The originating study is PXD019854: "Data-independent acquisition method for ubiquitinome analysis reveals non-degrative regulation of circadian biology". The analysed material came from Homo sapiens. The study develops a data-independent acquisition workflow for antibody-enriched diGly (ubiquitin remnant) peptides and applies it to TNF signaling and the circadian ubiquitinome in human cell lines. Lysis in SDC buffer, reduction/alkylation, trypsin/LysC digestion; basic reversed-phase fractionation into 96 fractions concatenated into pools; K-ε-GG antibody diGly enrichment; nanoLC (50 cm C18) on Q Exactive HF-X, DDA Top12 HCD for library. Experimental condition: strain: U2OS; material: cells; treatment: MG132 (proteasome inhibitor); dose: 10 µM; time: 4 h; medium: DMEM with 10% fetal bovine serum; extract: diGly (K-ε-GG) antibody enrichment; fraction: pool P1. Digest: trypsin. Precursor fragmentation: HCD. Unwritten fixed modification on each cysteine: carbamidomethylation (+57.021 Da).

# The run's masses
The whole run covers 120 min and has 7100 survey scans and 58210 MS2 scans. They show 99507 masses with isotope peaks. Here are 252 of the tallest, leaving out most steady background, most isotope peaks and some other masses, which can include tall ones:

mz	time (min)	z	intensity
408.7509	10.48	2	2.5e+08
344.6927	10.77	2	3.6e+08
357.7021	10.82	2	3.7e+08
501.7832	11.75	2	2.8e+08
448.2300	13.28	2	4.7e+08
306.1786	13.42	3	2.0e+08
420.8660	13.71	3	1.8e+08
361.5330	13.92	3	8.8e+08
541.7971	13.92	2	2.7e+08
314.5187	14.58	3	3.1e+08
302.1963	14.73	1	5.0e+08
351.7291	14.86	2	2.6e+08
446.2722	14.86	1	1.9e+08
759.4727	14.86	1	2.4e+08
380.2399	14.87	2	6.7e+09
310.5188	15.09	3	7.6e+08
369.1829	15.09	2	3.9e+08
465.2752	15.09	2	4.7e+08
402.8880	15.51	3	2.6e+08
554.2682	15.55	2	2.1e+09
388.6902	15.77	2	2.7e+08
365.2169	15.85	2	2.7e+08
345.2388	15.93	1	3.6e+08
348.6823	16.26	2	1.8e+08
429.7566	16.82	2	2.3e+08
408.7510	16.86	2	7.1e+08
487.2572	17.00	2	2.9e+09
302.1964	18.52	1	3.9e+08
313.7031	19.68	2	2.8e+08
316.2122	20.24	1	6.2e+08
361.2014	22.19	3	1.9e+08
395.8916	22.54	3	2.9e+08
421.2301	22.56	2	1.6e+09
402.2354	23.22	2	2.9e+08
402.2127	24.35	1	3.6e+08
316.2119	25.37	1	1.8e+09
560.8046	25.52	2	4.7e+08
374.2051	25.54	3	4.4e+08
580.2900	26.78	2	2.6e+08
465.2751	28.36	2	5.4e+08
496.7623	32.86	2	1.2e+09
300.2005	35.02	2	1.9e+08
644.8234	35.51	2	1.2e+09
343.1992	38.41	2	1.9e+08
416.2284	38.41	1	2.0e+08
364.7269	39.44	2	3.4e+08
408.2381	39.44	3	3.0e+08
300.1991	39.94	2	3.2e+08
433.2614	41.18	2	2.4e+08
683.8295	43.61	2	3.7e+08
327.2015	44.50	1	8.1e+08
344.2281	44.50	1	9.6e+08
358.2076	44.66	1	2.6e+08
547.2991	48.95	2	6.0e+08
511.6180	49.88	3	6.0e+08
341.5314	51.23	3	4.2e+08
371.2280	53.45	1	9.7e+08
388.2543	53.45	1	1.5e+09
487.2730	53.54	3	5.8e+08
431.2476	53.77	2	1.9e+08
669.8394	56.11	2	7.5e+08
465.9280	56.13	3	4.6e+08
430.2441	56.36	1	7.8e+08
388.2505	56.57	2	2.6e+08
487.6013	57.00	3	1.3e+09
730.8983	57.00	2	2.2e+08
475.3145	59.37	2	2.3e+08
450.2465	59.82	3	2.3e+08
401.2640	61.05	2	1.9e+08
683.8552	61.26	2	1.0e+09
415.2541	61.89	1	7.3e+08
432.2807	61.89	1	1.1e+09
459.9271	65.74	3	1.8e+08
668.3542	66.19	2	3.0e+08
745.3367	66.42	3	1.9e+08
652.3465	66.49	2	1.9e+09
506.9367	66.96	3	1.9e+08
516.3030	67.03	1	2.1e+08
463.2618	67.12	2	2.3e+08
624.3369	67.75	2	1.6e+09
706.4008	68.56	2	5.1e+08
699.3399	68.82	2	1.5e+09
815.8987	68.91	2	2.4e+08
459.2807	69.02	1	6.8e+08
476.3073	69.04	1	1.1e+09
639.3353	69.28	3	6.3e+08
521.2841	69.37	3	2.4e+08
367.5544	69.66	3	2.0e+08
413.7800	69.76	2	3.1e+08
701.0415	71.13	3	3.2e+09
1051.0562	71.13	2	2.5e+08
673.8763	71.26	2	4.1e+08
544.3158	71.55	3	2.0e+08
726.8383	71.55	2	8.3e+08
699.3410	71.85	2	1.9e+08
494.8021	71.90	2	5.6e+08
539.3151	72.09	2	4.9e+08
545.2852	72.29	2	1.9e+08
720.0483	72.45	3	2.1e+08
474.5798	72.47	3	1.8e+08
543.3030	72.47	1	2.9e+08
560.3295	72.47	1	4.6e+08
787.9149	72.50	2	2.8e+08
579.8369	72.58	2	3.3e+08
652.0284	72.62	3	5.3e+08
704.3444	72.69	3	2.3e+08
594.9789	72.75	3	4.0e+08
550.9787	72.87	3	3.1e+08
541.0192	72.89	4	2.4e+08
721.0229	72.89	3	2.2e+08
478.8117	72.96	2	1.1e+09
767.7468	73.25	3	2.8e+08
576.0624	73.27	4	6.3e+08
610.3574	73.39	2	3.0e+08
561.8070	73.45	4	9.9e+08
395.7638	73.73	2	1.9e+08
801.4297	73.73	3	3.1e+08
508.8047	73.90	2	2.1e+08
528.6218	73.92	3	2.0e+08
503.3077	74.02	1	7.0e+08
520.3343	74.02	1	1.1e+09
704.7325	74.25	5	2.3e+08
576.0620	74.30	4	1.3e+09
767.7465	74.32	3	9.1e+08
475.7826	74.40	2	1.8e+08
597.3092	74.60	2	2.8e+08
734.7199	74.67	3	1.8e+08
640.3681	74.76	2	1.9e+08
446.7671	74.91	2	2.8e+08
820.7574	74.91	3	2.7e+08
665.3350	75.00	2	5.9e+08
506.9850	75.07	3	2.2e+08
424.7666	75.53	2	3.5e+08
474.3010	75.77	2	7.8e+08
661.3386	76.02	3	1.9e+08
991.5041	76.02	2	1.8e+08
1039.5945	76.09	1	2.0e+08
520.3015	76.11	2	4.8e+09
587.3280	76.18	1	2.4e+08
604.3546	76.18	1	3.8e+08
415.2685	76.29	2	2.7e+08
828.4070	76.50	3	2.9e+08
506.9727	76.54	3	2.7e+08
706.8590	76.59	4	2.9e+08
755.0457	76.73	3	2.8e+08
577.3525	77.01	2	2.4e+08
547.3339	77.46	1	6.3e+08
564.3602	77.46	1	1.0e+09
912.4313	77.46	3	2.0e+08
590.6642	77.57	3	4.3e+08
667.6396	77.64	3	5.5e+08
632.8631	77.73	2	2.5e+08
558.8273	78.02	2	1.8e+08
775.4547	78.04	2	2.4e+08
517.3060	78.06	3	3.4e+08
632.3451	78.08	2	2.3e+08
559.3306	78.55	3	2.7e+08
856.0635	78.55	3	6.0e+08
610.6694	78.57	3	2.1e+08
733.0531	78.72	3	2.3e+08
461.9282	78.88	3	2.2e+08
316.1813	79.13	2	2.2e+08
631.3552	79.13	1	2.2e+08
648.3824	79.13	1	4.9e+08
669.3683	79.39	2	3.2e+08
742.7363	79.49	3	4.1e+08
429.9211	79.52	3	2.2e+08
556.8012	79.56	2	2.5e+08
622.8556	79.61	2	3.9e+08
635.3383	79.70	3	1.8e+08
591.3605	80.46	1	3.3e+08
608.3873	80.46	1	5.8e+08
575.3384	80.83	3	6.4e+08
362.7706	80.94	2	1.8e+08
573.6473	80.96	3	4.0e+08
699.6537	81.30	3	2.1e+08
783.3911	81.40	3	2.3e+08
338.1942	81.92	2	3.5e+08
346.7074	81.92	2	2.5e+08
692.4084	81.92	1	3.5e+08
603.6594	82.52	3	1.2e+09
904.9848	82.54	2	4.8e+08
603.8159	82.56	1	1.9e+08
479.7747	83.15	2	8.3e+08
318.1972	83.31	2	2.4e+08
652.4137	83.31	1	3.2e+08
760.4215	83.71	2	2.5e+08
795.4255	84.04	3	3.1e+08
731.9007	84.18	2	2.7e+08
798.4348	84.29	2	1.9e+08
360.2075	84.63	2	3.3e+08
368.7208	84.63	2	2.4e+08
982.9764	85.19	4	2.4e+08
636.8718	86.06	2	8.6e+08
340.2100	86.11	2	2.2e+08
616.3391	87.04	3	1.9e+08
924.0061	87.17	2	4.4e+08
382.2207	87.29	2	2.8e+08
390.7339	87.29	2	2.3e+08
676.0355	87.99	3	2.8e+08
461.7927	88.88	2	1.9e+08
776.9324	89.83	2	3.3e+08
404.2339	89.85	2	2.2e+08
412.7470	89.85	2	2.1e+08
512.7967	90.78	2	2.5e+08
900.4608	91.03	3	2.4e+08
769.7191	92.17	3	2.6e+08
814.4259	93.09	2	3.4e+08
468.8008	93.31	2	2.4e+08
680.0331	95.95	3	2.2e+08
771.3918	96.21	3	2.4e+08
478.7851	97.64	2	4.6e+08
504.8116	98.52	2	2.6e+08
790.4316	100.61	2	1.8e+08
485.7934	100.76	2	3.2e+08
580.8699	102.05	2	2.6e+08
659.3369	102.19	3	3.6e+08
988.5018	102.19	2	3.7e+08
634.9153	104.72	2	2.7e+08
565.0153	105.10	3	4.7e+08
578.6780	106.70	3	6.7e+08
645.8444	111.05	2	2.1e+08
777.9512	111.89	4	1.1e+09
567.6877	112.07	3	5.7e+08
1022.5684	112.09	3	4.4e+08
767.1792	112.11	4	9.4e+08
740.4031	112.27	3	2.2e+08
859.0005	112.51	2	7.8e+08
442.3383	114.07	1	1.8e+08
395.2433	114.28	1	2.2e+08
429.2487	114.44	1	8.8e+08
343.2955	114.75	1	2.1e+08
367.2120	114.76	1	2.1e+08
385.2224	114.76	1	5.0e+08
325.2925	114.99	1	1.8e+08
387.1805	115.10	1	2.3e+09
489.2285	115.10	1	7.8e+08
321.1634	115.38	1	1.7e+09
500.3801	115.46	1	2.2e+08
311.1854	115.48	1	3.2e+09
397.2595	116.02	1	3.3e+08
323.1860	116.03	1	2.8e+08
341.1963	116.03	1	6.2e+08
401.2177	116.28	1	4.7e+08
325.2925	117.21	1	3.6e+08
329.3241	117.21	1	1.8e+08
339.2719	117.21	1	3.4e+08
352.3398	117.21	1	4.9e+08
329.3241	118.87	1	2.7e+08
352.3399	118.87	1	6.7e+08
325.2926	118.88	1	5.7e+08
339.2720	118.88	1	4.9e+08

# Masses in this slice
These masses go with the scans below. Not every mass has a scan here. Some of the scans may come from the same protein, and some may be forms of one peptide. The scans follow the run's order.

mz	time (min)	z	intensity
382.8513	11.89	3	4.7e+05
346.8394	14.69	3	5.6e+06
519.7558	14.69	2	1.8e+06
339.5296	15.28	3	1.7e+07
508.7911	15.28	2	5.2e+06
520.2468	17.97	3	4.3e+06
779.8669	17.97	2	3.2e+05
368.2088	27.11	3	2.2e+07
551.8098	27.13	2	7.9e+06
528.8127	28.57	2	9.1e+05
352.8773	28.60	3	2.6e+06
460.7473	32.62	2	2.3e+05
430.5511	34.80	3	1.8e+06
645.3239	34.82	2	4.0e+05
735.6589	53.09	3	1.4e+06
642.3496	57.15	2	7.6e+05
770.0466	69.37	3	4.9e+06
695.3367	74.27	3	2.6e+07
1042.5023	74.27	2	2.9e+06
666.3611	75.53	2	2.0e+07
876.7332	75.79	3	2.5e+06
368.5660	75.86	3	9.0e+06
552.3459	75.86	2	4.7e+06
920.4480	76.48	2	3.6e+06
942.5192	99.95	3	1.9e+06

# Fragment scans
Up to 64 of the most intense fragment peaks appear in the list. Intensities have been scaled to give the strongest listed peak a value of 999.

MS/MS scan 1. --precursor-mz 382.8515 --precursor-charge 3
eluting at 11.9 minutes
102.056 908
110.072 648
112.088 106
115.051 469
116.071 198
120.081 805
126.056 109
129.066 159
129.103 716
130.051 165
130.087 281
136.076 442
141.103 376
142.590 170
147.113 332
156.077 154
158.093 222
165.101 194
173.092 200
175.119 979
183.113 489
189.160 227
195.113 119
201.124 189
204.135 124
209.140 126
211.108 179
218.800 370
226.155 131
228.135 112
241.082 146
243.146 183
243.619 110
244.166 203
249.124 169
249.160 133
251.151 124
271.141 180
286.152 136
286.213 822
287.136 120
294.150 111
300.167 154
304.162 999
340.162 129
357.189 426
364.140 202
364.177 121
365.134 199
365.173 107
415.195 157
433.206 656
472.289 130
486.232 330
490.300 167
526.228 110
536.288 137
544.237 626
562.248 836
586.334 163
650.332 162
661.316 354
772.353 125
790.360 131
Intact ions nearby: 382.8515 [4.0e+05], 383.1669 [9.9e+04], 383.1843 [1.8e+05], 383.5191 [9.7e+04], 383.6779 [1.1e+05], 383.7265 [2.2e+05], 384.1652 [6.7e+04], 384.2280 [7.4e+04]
Annotated peaks: 102.056 immonium E, 112.088 immonium R-NH3, 158.093 y1-NH3, 175.119 y1, 243.619 b3++, 286.152 y2-H2O, 287.136 y2-NH3, 304.162 y2, 340.162 b2-NH3, 357.189 b2, 415.195 y3-H2O, 433.206 y3, 486.232 b3, 544.237 y4-H2O, 562.248 y4, 661.316 y5, 772.353 y6-H2O, 790.360 y6
Possible peptides:
* NK[GG]EVEEER [very high]

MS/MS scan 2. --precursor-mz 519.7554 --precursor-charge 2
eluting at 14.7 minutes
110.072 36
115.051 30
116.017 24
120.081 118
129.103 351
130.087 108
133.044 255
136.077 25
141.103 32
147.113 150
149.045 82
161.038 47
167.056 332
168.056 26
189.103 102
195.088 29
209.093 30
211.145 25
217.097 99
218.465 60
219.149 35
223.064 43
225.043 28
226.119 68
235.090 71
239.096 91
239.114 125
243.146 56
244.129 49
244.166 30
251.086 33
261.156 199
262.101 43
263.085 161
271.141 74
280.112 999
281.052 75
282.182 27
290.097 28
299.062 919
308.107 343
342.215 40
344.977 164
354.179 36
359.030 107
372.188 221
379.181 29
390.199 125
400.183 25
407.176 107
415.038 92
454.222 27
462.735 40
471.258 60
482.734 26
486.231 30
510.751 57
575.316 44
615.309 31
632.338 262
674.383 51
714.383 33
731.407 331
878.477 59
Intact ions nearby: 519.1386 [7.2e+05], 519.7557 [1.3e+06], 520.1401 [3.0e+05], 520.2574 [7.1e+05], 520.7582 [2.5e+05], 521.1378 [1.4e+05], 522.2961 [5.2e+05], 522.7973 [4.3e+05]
Annotated peaks: 120.081 immonium F, 129.103 y1-H2O, 130.087 y1-NH3, 133.044 a1, 147.113 y1, 243.146 y2-H2O, 244.129 y2-NH3, 261.156 y2, 280.112 a2, 290.097 b2-H2O, 308.107 b2, 342.215 internal VK[GG], 372.188 y3-H2O, 379.181 a3, 390.199 y3, 407.176 b3, 471.258 internal VK[GG]E, 486.231 internal K[GG]EN, 510.751 precursor-H2O++, 615.309 y4-NH3, 632.338 y4, 714.383 y5-NH3, 731.407 y5, 878.477 y6
Possible peptides:
* CFVK[GG]ENK [very high]

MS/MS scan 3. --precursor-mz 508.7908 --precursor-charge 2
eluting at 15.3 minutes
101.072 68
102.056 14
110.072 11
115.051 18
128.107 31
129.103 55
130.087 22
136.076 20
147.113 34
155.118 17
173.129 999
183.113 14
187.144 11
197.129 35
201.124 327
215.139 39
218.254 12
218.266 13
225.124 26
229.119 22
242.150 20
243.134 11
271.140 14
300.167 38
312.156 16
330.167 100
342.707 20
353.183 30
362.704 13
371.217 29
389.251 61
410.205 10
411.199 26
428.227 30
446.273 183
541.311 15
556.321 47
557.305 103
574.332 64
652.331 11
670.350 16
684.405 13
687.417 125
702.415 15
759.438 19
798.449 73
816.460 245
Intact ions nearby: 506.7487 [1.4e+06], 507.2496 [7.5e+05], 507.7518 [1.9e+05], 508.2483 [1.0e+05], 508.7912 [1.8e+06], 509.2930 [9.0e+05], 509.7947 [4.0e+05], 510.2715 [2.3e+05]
Annotated peaks: 101.072 immonium Q, 102.056 immonium E, 129.103 y1-H2O, 130.087 y1-NH3, 147.113 y1, 173.129 a2, 183.113 b2-H2O, 201.124 b2, 215.139 internal EL-CO, 225.124 internal EL-H2O, 229.119 internal VE, 242.150 internal LQ, 243.134 internal EL, 300.167 internal GK[GG], 312.156 b3-H2O, 330.167 b3, 389.251 y2, 428.227 internal QGK[GG], 446.273 y3, 541.311 internal LQGK[GG], 556.321 y4-H2O, 557.305 y4-NH3, 574.332 y4, 687.417 y5, 798.449 y6-H2O, 816.460 y6
Possible peptides:
* TVELQGK[GG]K [very high]

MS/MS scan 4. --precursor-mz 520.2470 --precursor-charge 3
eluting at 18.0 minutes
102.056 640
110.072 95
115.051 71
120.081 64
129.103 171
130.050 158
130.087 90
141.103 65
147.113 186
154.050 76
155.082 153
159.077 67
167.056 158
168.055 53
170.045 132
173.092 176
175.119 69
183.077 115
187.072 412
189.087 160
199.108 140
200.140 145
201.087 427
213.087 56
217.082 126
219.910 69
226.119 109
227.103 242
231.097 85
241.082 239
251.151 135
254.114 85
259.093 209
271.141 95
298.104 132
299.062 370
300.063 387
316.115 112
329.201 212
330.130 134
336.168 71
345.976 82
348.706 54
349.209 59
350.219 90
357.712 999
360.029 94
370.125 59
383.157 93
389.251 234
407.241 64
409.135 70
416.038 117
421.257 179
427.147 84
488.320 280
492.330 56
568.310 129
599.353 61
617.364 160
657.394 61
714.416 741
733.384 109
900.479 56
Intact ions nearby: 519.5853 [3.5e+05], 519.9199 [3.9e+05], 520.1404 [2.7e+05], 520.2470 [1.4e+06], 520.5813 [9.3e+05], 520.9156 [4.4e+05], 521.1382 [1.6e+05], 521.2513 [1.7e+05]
Annotated peaks: 102.056 a1, 129.103 y1-H2O, 130.087 y1-NH3, 147.113 y1, 159.077 internal EG-CO, 173.092 a2, 183.077 b2-H2O, 187.072 internal EG, 199.108 internal EP-CO, 201.087 b2, 227.103 internal EP, 231.097 internal EE-CO, 241.082 internal EE-H2O, 254.114 b3-H2O, 259.093 internal EE, 298.104 internal EEG-H2O, 316.115 internal EEG, 330.130 internal AEE, 348.706 y5-H2O++, 357.712 y5++, 383.157 b4-H2O, 389.251 y2, 488.320 y3, 568.310 internal PEVK[GG], 599.353 y4-H2O, 617.364 y4, 714.416 y5, 900.479 y7
Possible peptides:
* EAAEEEGEPEVK[GG]K [very high]

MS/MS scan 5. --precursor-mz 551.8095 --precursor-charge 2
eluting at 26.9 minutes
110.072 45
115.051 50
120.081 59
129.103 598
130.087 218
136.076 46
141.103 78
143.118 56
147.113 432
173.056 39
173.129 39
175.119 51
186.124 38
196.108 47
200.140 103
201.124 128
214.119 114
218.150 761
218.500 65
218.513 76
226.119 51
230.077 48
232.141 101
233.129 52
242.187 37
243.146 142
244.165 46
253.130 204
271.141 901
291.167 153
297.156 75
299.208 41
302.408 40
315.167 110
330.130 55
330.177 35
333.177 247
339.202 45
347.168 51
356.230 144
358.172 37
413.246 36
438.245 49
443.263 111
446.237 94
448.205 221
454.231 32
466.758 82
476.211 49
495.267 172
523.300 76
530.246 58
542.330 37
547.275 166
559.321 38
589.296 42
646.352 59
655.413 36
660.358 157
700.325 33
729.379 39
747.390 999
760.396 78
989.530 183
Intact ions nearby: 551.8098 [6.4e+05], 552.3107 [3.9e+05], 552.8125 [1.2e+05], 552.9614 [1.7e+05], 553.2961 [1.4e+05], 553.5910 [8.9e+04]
Annotated peaks: 129.103 y1-H2O, 130.087 y1-NH3, 147.113 y1, 200.140 y2-H2O, 201.124 y2-NH3, 218.150 y2, 315.167 y3-H2O, 330.130 internal VDD, 330.177 internal K[GG]S, 333.177 y3, 339.202 b2-NH3, 356.230 b2, 443.263 b3, 448.205 y4, 495.267 y8++, 530.246 y5-NH3, 542.330 internal K[GG]SLV, 547.275 y5, 655.413 b5, 660.358 y6, 729.379 y7-H2O, 747.390 y7, 989.530 y8
Possible peptides:
* IK[GG]SLVDDAK [very high]

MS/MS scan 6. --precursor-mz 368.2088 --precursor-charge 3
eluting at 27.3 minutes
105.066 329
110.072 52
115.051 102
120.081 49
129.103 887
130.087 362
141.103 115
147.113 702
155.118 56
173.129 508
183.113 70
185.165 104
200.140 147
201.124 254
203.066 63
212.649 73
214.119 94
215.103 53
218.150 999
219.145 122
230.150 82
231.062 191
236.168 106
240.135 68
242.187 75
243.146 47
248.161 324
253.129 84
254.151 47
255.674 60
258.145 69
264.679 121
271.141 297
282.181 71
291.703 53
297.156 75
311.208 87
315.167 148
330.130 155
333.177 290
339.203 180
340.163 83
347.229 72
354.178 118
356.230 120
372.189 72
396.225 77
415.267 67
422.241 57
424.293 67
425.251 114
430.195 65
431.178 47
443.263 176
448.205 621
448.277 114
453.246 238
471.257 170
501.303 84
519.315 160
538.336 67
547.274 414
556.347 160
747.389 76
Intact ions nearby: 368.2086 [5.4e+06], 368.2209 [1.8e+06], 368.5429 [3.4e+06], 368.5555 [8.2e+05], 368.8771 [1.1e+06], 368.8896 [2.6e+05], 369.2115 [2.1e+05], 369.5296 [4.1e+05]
Same neutral mass as scan 5, in a different charge state and at about the same time. The peaks in common include scan 5's b2, b3, y1, y2, y3, y4, y5 and y7.
Annotated peaks: 129.103 y1-H2O, 130.087 y1-NH3, 147.113 y1, 200.140 y2-H2O, 201.124 y2-NH3, 203.066 internal DD-CO, 215.103 internal VD, 218.150 y2, 231.062 internal DD, 315.167 y3-H2O, 330.130 internal VDD, 333.177 y3, 339.203 b2-NH3, 356.230 b2, 415.267 a3, 425.251 b3-H2O, 430.195 y4-H2O, 431.178 y4-NH3, 443.263 b3, 448.205 y4, 538.336 b4-H2O, 547.274 y5, 556.347 b4, 747.389 y7
Possible peptides:
* IK[GG]SLVDDAK [very high]

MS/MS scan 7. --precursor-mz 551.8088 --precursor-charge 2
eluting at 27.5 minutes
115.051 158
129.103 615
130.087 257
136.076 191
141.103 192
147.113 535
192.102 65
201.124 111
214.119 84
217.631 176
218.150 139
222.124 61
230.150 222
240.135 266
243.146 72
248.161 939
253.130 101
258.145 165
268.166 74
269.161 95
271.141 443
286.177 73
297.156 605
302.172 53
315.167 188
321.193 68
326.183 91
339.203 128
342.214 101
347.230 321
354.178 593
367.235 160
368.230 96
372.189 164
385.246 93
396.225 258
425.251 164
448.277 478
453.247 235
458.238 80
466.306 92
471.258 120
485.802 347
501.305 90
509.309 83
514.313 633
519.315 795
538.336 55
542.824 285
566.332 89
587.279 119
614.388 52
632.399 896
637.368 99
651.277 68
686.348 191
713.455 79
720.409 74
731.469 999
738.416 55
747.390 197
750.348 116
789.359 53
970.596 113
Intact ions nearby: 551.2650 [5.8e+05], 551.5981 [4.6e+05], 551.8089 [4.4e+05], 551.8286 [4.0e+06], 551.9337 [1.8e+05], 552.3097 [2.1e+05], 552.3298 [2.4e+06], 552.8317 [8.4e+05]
Same precursor as scan 5. Recurring here: that scan's y1, y2 and y7.
Annotated peaks: 129.103 y1-H2O, 130.087 y1-NH3, 147.113 y1, 201.124 y2-NH3, 218.150 y2, 315.167 y3-H2O, 339.203 b2-NH3, 425.251 b3-H2O, 538.336 b4-H2O, 747.390 y7
Possible peptides:
* IK[GG]SLVDDAK [high]

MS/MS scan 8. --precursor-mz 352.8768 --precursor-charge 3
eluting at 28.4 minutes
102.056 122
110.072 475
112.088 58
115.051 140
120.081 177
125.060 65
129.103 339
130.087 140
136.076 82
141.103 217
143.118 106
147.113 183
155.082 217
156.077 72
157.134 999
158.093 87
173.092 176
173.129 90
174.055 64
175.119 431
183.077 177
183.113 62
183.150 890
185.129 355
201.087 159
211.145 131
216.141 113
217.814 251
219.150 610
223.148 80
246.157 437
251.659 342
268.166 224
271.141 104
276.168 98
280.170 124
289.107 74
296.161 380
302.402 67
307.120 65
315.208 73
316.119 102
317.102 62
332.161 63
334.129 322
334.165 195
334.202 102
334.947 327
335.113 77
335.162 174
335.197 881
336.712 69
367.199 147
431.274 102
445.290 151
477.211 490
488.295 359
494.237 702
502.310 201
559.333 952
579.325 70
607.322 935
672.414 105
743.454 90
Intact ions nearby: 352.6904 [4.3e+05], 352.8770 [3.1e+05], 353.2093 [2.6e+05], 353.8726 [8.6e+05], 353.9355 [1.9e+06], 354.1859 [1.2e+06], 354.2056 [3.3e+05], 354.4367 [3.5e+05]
Annotated peaks: 102.056 a1, 112.088 immonium R-NH3, 158.093 y1-NH3, 173.092 a2, 175.119 y1, 183.077 b2-H2O, 201.087 b2, 246.157 y2, 280.170 y4++, 296.161 b3-H2O, 336.712 y5++, 367.199 b4-H2O, 488.295 y3, 559.333 y4, 672.414 y5, 743.454 y6
Possible peptides:
* EAIAIAK[GG]AR [very high]

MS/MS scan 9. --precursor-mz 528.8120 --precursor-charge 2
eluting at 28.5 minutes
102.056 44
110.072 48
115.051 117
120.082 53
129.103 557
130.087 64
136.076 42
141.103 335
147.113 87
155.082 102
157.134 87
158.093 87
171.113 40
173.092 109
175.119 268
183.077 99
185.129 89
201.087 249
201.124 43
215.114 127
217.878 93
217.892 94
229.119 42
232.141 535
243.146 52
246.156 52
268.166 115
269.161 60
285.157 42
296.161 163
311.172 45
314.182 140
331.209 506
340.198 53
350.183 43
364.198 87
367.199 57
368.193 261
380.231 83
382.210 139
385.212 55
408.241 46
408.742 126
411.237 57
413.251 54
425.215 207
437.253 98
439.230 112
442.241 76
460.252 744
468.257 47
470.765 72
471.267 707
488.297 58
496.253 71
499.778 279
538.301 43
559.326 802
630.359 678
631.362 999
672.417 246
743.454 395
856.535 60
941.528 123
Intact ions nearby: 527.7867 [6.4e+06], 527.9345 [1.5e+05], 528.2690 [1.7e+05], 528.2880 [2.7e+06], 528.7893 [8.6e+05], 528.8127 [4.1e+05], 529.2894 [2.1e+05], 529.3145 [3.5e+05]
Same neutral mass as scan 8, at another charge and at about the same time. The peaks in common include scan 8's b2, y1, y2, y3, y5 and y6.
Annotated peaks: 102.056 a1, 158.093 y1-NH3, 173.092 a2, 175.119 y1, 183.077 b2-H2O, 201.087 b2, 246.156 y2, 296.161 b3-H2O, 367.199 b4-H2O, 385.212 b4, 471.267 y3-NH3, 488.297 y3, 672.417 y5, 743.454 y6, 856.535 y7
Possible peptides:
* EAIAIAK[GG]AR [very high]

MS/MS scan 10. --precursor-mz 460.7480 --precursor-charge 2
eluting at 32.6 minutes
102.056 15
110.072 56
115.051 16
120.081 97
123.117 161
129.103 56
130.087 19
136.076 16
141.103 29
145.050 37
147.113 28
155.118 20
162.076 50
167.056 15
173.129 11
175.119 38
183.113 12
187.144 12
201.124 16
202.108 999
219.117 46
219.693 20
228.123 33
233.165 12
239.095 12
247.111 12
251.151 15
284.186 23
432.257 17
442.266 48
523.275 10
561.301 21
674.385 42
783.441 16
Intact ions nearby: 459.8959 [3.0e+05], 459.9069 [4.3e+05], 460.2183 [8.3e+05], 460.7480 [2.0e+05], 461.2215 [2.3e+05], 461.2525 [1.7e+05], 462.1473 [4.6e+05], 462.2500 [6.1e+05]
Annotated peaks: 102.056 immonium E, 175.119 y1, 183.113 b2-CH4SO, 219.117 a2, 247.111 b2, 432.257 y4, 561.301 y5, 674.385 y6
Possible peptides:
* M[Oxidation]VLESVAR [high]

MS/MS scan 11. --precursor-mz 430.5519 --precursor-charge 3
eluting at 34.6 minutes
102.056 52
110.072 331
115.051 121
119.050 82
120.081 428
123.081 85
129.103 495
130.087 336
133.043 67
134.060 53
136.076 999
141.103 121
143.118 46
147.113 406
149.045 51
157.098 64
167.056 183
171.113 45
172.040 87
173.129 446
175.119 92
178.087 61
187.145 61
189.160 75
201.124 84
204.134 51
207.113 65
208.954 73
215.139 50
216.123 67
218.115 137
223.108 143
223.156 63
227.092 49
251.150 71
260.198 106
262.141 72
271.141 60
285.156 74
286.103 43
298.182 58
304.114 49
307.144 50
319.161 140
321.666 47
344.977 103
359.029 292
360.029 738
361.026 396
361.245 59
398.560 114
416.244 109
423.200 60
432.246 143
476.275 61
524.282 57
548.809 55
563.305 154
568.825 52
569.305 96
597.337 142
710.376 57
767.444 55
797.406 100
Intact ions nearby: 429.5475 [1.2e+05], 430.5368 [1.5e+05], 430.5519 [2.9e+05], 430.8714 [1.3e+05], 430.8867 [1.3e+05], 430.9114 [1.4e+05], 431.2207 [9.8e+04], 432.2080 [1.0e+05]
Annotated peaks: 120.081 immonium F, 129.103 y1-H2O, 130.087 y1-NH3, 136.076 immonium Y, 147.113 y1, 223.108 a2, 260.198 y2, 286.103 internal SDT-H2O, 304.114 internal SDT, 361.245 y3, 476.275 y4, 563.305 y5, 710.376 y6, 797.406 y7
Possible peptides:
* YSK[GG]SFSDTLK [very high]

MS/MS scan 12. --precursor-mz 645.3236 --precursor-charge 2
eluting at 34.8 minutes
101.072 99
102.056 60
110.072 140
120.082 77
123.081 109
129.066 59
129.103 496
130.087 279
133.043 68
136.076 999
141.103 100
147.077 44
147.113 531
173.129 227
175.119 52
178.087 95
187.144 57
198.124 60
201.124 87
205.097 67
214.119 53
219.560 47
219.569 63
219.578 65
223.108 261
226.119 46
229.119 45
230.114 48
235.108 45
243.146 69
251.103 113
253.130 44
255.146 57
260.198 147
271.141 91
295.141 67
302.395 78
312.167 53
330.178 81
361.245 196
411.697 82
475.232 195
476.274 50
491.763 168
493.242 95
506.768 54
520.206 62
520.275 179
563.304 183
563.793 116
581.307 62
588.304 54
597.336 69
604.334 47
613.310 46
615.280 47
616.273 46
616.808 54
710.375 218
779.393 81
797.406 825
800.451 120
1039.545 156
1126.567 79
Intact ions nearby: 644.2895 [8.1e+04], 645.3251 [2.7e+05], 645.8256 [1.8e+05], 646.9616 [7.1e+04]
Same neutral mass as scan 11, at another charge and at about the same time. The peaks in common include that scan's y1, y2, y3, y4, y5, y6 and y7.
Annotated peaks: 120.082 immonium F, 129.103 y1-H2O, 130.087 y1-NH3, 136.076 immonium Y, 147.113 y1, 223.108 a2, 235.108 internal SF, 251.103 b2, 260.198 y2, 312.167 internal SK[GG]-H2O, 330.178 internal SK[GG], 361.245 y3, 475.232 b3-H2O, 476.274 y4, 493.242 b3, 520.275 y8++, 563.304 y5, 563.793 y9++, 710.375 y6, 779.393 y7-H2O, 797.406 y7, 1039.545 y8, 1126.567 y9
Possible peptides:
* YSK[GG]SFSDTLK [very high]

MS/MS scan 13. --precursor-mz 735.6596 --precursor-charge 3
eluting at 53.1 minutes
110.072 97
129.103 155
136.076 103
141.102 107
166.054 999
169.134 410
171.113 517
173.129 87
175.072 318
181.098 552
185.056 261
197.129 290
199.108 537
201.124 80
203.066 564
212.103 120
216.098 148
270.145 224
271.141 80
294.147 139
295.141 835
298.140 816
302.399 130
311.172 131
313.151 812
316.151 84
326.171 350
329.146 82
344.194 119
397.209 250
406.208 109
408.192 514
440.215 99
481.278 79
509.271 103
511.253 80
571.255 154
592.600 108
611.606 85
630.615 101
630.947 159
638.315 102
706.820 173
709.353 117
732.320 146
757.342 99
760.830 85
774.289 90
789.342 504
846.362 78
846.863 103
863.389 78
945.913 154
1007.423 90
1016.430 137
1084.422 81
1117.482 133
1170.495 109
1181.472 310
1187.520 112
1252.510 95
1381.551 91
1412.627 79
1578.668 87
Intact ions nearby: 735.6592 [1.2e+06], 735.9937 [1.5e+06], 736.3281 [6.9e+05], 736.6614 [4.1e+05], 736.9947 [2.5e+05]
Annotated peaks: 110.072 immonium H, 136.076 immonium Y, 166.054 y1, 175.072 a2, 185.056 b2-H2O, 203.066 b2, 295.141 internal PTN-H2O, 298.140 b3-H2O, 311.172 internal NPV, 313.151 internal PTN, 316.151 b3, 326.171 internal PVE, 344.194 y2-CH4SO, 397.209 internal PVEA, 408.192 y2, 440.215 internal NPVE, 509.271 internal PTNPV, 571.255 y3, 630.615 y15+++, 630.947 y15+++ isotope, 638.315 internal PTNPVE, 757.342 y12-CH4SO++, 774.289 internal PHCSEY, 789.342 y12++, 846.362 y13++, 846.863 y13++ isotope, 1084.422 y7, 1117.482 y8-CH4SO, 1181.472 y8, 1252.510 y9, 1381.551 y10
Possible peptides:
* DSLPTNPVEAPHCSEYK[GG]M[Oxidation] [very high]

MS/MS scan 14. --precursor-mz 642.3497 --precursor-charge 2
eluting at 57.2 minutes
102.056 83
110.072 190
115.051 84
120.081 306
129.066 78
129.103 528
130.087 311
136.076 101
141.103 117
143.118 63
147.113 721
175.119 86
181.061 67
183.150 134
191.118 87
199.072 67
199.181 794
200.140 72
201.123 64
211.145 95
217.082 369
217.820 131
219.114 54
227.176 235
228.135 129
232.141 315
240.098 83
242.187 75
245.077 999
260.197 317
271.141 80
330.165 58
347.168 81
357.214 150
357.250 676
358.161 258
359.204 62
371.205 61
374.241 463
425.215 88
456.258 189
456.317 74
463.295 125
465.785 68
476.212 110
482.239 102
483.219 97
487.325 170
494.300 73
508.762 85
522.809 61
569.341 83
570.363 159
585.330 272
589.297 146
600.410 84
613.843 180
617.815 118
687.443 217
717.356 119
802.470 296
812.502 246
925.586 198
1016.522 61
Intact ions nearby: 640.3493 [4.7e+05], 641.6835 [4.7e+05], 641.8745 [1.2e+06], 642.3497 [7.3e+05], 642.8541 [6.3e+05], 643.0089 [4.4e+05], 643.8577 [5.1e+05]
Annotated peaks: 129.103 y1-H2O, 130.087 y1-NH3, 147.113 y1, 240.098 b2, 242.187 y2-H2O, 260.197 y2, 357.214 y3-NH3, 374.241 y3, 482.239 b3, 487.325 y4, 522.809 y8++, 600.410 y5, 687.443 y6, 802.470 y7
Possible peptides:
* [Gln->pyro-Glu]-QQK[GG]DSLINLK [very high]

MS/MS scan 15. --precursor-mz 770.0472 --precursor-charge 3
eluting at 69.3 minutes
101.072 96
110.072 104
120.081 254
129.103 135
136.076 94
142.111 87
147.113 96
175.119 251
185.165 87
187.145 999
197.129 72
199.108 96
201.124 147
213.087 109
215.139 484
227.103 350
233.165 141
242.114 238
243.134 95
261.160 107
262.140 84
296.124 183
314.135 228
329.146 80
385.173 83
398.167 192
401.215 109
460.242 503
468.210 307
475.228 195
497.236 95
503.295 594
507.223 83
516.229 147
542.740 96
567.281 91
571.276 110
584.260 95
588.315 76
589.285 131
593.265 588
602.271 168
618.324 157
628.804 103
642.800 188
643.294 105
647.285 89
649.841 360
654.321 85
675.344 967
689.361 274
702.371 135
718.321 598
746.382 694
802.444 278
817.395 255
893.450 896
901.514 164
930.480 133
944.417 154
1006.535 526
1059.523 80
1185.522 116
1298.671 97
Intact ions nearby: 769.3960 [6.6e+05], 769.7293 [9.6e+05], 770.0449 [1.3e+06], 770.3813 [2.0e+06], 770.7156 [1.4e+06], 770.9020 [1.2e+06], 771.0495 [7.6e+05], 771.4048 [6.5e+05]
Annotated peaks: 101.072 immonium Q, 120.081 immonium F, 175.119 y1, 199.108 internal PE-CO, 201.124 internal TV, 227.103 internal PE, 233.165 internal IF-CO, 261.160 internal IF, 296.124 internal PES-H2O, 314.135 internal PES, 329.146 internal QEA, 385.173 internal APES, 503.295 y4, 507.223 b8-H2O++, 516.229 b8++, 542.740 b9-H2O++, 593.265 b10-H2O++, 602.271 b10++, 618.324 y5, 642.800 b11-H2O++, 643.294 b11-NH3++, 647.285 b4, 654.321 b5-CH4SO, 675.344 y6, 718.321 b5, 746.382 y7, 817.395 b14++, 893.450 y8, 944.417 b7, 1006.535 y9, 1185.522 b10-H2O
Possible peptides:
* K[GG]M[Oxidation]QEAPESATVIFAGDTNLR [very high]

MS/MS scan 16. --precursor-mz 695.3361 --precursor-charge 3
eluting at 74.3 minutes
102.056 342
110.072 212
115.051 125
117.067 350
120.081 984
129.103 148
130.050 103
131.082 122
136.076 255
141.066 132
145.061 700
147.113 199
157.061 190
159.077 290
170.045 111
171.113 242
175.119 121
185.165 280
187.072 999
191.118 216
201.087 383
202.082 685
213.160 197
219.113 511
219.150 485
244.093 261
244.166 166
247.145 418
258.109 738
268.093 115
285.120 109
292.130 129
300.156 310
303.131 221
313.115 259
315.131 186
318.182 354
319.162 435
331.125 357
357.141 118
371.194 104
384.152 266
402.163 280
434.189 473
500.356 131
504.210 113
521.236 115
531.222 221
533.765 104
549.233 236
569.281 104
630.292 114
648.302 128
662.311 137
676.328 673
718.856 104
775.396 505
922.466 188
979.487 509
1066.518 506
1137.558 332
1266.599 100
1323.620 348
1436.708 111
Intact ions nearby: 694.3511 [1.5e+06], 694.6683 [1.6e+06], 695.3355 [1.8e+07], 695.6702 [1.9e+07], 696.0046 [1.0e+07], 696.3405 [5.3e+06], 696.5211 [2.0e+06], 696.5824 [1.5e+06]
Annotated peaks: 102.056 immonium E, 115.051 internal GG, 117.067 a2, 120.081 immonium F, 129.103 y1-H2O, 131.082 internal AS-CO, 141.066 internal AS-H2O, 145.061 b2, 147.113 y1, 159.077 internal AS, 171.113 internal LG, 185.165 internal VL-CO, 187.072 internal GE, 191.118 internal AF-CO, 201.087 internal EA, 202.082 b3, 213.160 internal VL, 219.113 internal AF, 219.150 internal FV-CO, 244.093 internal GGE, 247.145 internal FV, 258.109 internal GEA, 292.130 internal SGF, 300.156 internal LGE, 303.131 a4, 313.115 b4-H2O, 315.131 internal GGEA, 318.182 internal AFV, 319.162 y3, 331.125 b4, 371.194 internal LGEA, 384.152 b5-H2O, 402.163 b5, 434.189 y4, 521.236 a6, 531.222 b6-H2O, 533.765 y9++, 549.233 b6, 569.281 y10++, 630.292 b7-H2O, 648.302 b7, 662.311 y12++, 676.328 y5, 718.856 y13++, 775.396 y6, 922.466 y7, 979.487 y8, 1066.518 y9, 1137.558 y10, 1266.599 y11, 1323.620 y12, 1436.708 y13
Possible peptides:
* SGGEAFVLGEASGFVK[GG]DGDK [very high]

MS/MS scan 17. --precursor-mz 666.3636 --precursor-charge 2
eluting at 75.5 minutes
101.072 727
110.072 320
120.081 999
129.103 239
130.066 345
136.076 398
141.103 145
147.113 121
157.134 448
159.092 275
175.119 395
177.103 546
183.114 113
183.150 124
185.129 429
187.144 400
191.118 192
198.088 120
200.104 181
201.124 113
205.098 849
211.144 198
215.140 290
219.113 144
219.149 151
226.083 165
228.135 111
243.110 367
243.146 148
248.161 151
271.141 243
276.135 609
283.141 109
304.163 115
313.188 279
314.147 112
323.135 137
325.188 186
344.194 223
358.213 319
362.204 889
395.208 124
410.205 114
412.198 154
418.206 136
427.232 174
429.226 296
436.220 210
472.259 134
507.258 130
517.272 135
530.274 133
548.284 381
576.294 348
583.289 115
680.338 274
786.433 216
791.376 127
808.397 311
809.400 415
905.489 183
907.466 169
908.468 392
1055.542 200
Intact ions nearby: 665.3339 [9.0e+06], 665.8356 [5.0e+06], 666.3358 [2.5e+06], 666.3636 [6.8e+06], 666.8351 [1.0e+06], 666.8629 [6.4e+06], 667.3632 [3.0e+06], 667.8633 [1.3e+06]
Annotated peaks: 101.072 immonium Q, 120.081 immonium F, 157.134 a2, 159.092 immonium W, 185.129 b2, 313.188 b3, 314.147 internal AQN, 325.188 internal NPL, 344.194 y2-H2O, 358.213 internal PLF, 362.204 y2, 410.205 b4-NH3, 427.232 b4, 472.259 internal NPLF, 507.258 b5-NH3, 530.274 y3-H2O, 548.284 y3, 576.294 internal FWK[GG], 786.433 internal PLFWK[GG], 905.489 y6
Possible peptides:
* LAQNPLFWK[GG]T [high]
Probably mixed in: GFAFVQYVNER, 2+, precursor 665.33. Ions: 175.119 y1, 205.098 b2, 276.135 b3, 304.163 y2, 418.206 y3, 517.272 y4, 680.338 y5, 808.397 y6, 907.466 y7

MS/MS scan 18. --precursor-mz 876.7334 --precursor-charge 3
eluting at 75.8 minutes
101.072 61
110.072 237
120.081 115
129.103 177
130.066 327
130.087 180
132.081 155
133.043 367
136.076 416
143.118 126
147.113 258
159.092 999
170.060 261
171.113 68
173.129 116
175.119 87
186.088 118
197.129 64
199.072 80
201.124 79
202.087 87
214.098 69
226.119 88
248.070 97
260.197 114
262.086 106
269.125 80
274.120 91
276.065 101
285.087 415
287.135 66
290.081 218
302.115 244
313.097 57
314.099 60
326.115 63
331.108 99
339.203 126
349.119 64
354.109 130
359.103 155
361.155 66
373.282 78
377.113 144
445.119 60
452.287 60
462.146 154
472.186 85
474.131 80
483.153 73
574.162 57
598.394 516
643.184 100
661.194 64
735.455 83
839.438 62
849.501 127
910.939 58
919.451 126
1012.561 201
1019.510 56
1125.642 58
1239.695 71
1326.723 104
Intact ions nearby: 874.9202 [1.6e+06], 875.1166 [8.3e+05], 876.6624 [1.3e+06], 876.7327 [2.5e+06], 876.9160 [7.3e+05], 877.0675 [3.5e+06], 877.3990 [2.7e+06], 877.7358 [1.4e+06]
Annotated peaks: 101.072 immonium Q, 110.072 immonium H, 129.103 y1-H2O, 130.087 y1-NH3, 133.043 immonium C(cam), 136.076 immonium Y, 147.113 y1, 159.092 immonium W, 173.129 internal SI-CO, 201.124 internal SI, 226.119 internal PQ, 248.070 internal CS, 260.197 y2, 262.086 internal CE-CO, 274.120 a2, 276.065 internal DC, 290.081 internal CE, 302.115 b2, 331.108 internal CST-H2O, 339.203 internal PQL, 349.119 internal CST, 359.103 internal CES-H2O, 361.155 internal SIC, 373.282 y3, 377.113 internal CES, 452.287 internal PQLI, 462.146 b3, 598.394 y5, 735.455 y6, 839.438 y14++, 849.501 y7, 910.939 y15-NH3++, 919.451 y15++, 1012.561 y8, 1019.510 y17++, 1125.642 y9, 1239.695 y10, 1326.723 y11
Possible peptides:
* WDCESICSTYSNLYNHPQLIK [very high]

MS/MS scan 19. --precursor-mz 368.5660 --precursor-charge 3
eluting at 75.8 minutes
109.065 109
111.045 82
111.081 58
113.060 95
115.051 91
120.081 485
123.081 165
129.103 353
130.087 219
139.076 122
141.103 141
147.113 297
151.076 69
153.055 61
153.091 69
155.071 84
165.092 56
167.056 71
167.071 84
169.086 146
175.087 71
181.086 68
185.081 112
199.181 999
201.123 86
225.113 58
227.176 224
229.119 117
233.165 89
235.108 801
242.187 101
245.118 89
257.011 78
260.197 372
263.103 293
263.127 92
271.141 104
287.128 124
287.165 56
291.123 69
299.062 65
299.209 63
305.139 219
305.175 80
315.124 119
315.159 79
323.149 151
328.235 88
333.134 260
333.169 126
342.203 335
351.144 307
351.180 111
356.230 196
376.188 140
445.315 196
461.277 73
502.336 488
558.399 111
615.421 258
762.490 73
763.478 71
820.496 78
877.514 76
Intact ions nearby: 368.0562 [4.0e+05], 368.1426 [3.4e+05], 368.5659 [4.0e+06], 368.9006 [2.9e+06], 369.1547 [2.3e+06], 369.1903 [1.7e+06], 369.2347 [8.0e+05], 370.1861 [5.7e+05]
Annotated peaks: 120.081 immonium F, 129.103 y1-H2O, 130.087 y1-NH3, 147.113 y1, 199.181 a2, 227.176 b2, 242.187 y2-H2O, 260.197 y2, 342.203 b3, 376.188 internal IDF, 502.336 y3, 615.421 y4, 762.490 y5, 877.514 y6
Possible peptides:
* LIDFLK[GG]LK [very high]

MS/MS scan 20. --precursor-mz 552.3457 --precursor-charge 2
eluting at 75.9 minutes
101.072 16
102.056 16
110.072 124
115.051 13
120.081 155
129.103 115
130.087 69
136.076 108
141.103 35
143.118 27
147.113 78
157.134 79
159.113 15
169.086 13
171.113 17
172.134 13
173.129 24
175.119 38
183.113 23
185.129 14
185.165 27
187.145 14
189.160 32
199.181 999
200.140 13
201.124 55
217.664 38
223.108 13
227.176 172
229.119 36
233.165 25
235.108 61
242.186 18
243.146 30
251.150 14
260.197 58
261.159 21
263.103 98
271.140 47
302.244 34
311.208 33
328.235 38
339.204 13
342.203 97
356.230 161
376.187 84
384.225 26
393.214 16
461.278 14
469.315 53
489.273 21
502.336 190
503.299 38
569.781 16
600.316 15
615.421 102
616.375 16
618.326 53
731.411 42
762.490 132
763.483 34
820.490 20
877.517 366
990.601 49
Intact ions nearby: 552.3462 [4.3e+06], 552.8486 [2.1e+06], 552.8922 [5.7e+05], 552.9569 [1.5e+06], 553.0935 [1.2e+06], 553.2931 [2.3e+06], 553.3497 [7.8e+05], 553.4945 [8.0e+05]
The same neutral mass as scan 19, in a different charge state and at about the same time. The peaks in common include scan 19's b2, b3, y1, y2, y3, y4, y5 and y6.
Annotated peaks: 120.081 immonium F, 129.103 y1-H2O, 130.087 y1-NH3, 147.113 y1, 199.181 a2, 201.124 internal ID-CO, 227.176 b2, 229.119 internal ID, 233.165 internal FL-CO, 235.108 internal DF-CO, 242.186 y2-H2O, 260.197 y2, 261.159 internal FL, 263.103 internal DF, 328.235 internal LK[GG]-CO, 342.203 b3, 356.230 internal LK[GG], 376.187 internal IDF, 461.278 a4, 469.315 internal LK[GG]L, 489.273 b4, 502.336 y3, 503.299 internal FLK[GG], 615.421 y4, 618.326 internal DFLK[GG], 762.490 y5, 877.517 y6, 990.601 y7
Possible peptides:
* LIDFLK[GG]LK [very high]

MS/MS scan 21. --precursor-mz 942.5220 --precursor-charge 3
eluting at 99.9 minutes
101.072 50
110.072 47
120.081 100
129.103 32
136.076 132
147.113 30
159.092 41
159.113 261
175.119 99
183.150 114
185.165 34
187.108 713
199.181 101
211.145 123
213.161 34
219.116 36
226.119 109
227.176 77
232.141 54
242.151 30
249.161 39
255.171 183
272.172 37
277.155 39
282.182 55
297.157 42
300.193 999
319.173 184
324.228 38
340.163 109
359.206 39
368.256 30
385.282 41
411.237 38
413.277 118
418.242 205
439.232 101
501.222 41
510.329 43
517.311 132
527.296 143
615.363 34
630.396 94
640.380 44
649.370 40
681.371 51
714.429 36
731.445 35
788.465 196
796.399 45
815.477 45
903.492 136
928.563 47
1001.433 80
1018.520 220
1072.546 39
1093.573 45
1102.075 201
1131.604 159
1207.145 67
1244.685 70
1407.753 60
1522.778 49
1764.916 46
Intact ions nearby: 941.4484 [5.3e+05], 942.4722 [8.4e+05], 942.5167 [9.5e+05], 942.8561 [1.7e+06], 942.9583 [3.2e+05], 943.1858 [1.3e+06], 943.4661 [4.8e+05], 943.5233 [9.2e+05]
Annotated peaks: 101.072 immonium Q, 136.076 immonium Y, 159.113 a2, 175.119 y1, 183.150 internal LP-CO, 185.165 internal VI-CO, 187.108 b2, 199.181 internal IL-CO, 211.145 internal LP, 213.161 internal VI, 226.119 internal PQ, 227.176 internal IL, 232.141 y2, 249.161 internal YL-CO, 277.155 internal YL, 282.182 b3-H2O, 300.193 b3, 319.173 y3, 324.228 internal ILP, 340.163 internal PQN, 385.282 a4, 413.277 b4, 418.242 y4, 439.232 internal PQNV, 510.329 b5, 517.311 y5, 630.396 y6, 649.370 internal PLPQNV, 681.371 internal PQNVK[GG], 731.445 y7, 788.465 y8, 796.399 internal PQNVK[GG]D, 903.492 y9, 1018.520 y10, 1102.075 y19++, 1131.604 y11, 1207.145 y21++, 1244.685 y12, 1407.753 y13, 1522.778 y14, 1764.916 y15
Possible peptides:
* SVILPLPQNVK[GG]DYLLDDGTLVVSGR [very high]

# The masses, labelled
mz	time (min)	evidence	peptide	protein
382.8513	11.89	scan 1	NK[GG]EVEEER	OSMR
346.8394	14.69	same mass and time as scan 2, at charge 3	CFVK[GG]ENK	CDC123
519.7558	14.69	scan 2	CFVK[GG]ENK	CDC123
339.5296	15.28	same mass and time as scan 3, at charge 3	TVELQGK[GG]K	RAB10
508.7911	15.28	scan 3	TVELQGK[GG]K	RAB10
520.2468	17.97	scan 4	EAAEEEGEPEVK[GG]K	TDP2
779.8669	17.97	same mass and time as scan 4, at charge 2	EAAEEEGEPEVK[GG]K	TDP2
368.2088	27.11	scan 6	IK[GG]SLVDDAK	OSMR
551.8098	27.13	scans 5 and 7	IK[GG]SLVDDAK	OSMR
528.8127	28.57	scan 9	EAIAIAK[GG]AR	GEMIN5
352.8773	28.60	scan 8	EAIAIAK[GG]AR	GEMIN5
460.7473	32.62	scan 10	M[Oxidation]VLESVAR	CISD2
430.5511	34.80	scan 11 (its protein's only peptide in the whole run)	YSK[GG]SFSDTLK	PDCD10 (rests on one peptide)
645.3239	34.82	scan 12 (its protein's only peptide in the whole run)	YSK[GG]SFSDTLK	PDCD10 (rests on one peptide)
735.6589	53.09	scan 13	DSLPTNPVEAPHCSEYK[GG]M[Oxidation]	OSMR
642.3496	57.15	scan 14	[Gln->pyro-Glu]-QQK[GG]DSLINLK	CISD2
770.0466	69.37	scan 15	K[GG]M[Oxidation]QEAPESATVIFAGDTNLR	TDP2
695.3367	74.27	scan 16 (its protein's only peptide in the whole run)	SGGEAFVLGEASGFVK[GG]DGDK	SNX18 (rests on one peptide)
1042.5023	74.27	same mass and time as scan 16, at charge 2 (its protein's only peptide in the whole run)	SGGEAFVLGEASGFVK[GG]DGDK	SNX18 (rests on one peptide)
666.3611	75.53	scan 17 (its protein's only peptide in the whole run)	LAQNPLFWK[GG]T	HIKESHI (rests on one peptide)
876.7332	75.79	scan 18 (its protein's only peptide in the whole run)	WDCESICSTYSNLYNHPQLIK	LTV1 (rests on one peptide)
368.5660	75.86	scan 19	LIDFLK[GG]LK	CDC123
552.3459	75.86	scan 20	LIDFLK[GG]LK	CDC123
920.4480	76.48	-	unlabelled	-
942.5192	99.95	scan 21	SVILPLPQNVK[GG]DYLLDDGTLVVSGR	CDC123

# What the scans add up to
- Scans 1, 5, 6, 7 and 13: 3 peptides of Oncostatin-M-specific receptor subunit beta (OSMR, Q99650). These scans cover residues 114-122, 528-535 and 930-947 of its 979 residues.
- Scans 2, 19, 20 and 21: 3 peptides of Translation initiation factor eIF2 assembly protein (CDC123, O75794). These scans cover residues 25-49, 180-186 and 322-329 of its 336 residues.
- Scans 4 and 15: 2 peptides of Tyrosyl-DNA phosphodiesterase 2 (TDP2, O95551). These scans cover residues 12-24 and 247-266 of its 362 residues.
- Scans 10 and 14: 2 peptides of CDGSH iron-sulfur domain-containing protein 2 (CISD2, Q8N5K1). These scans cover residues 1-8 and 65-74 of its 135 residues.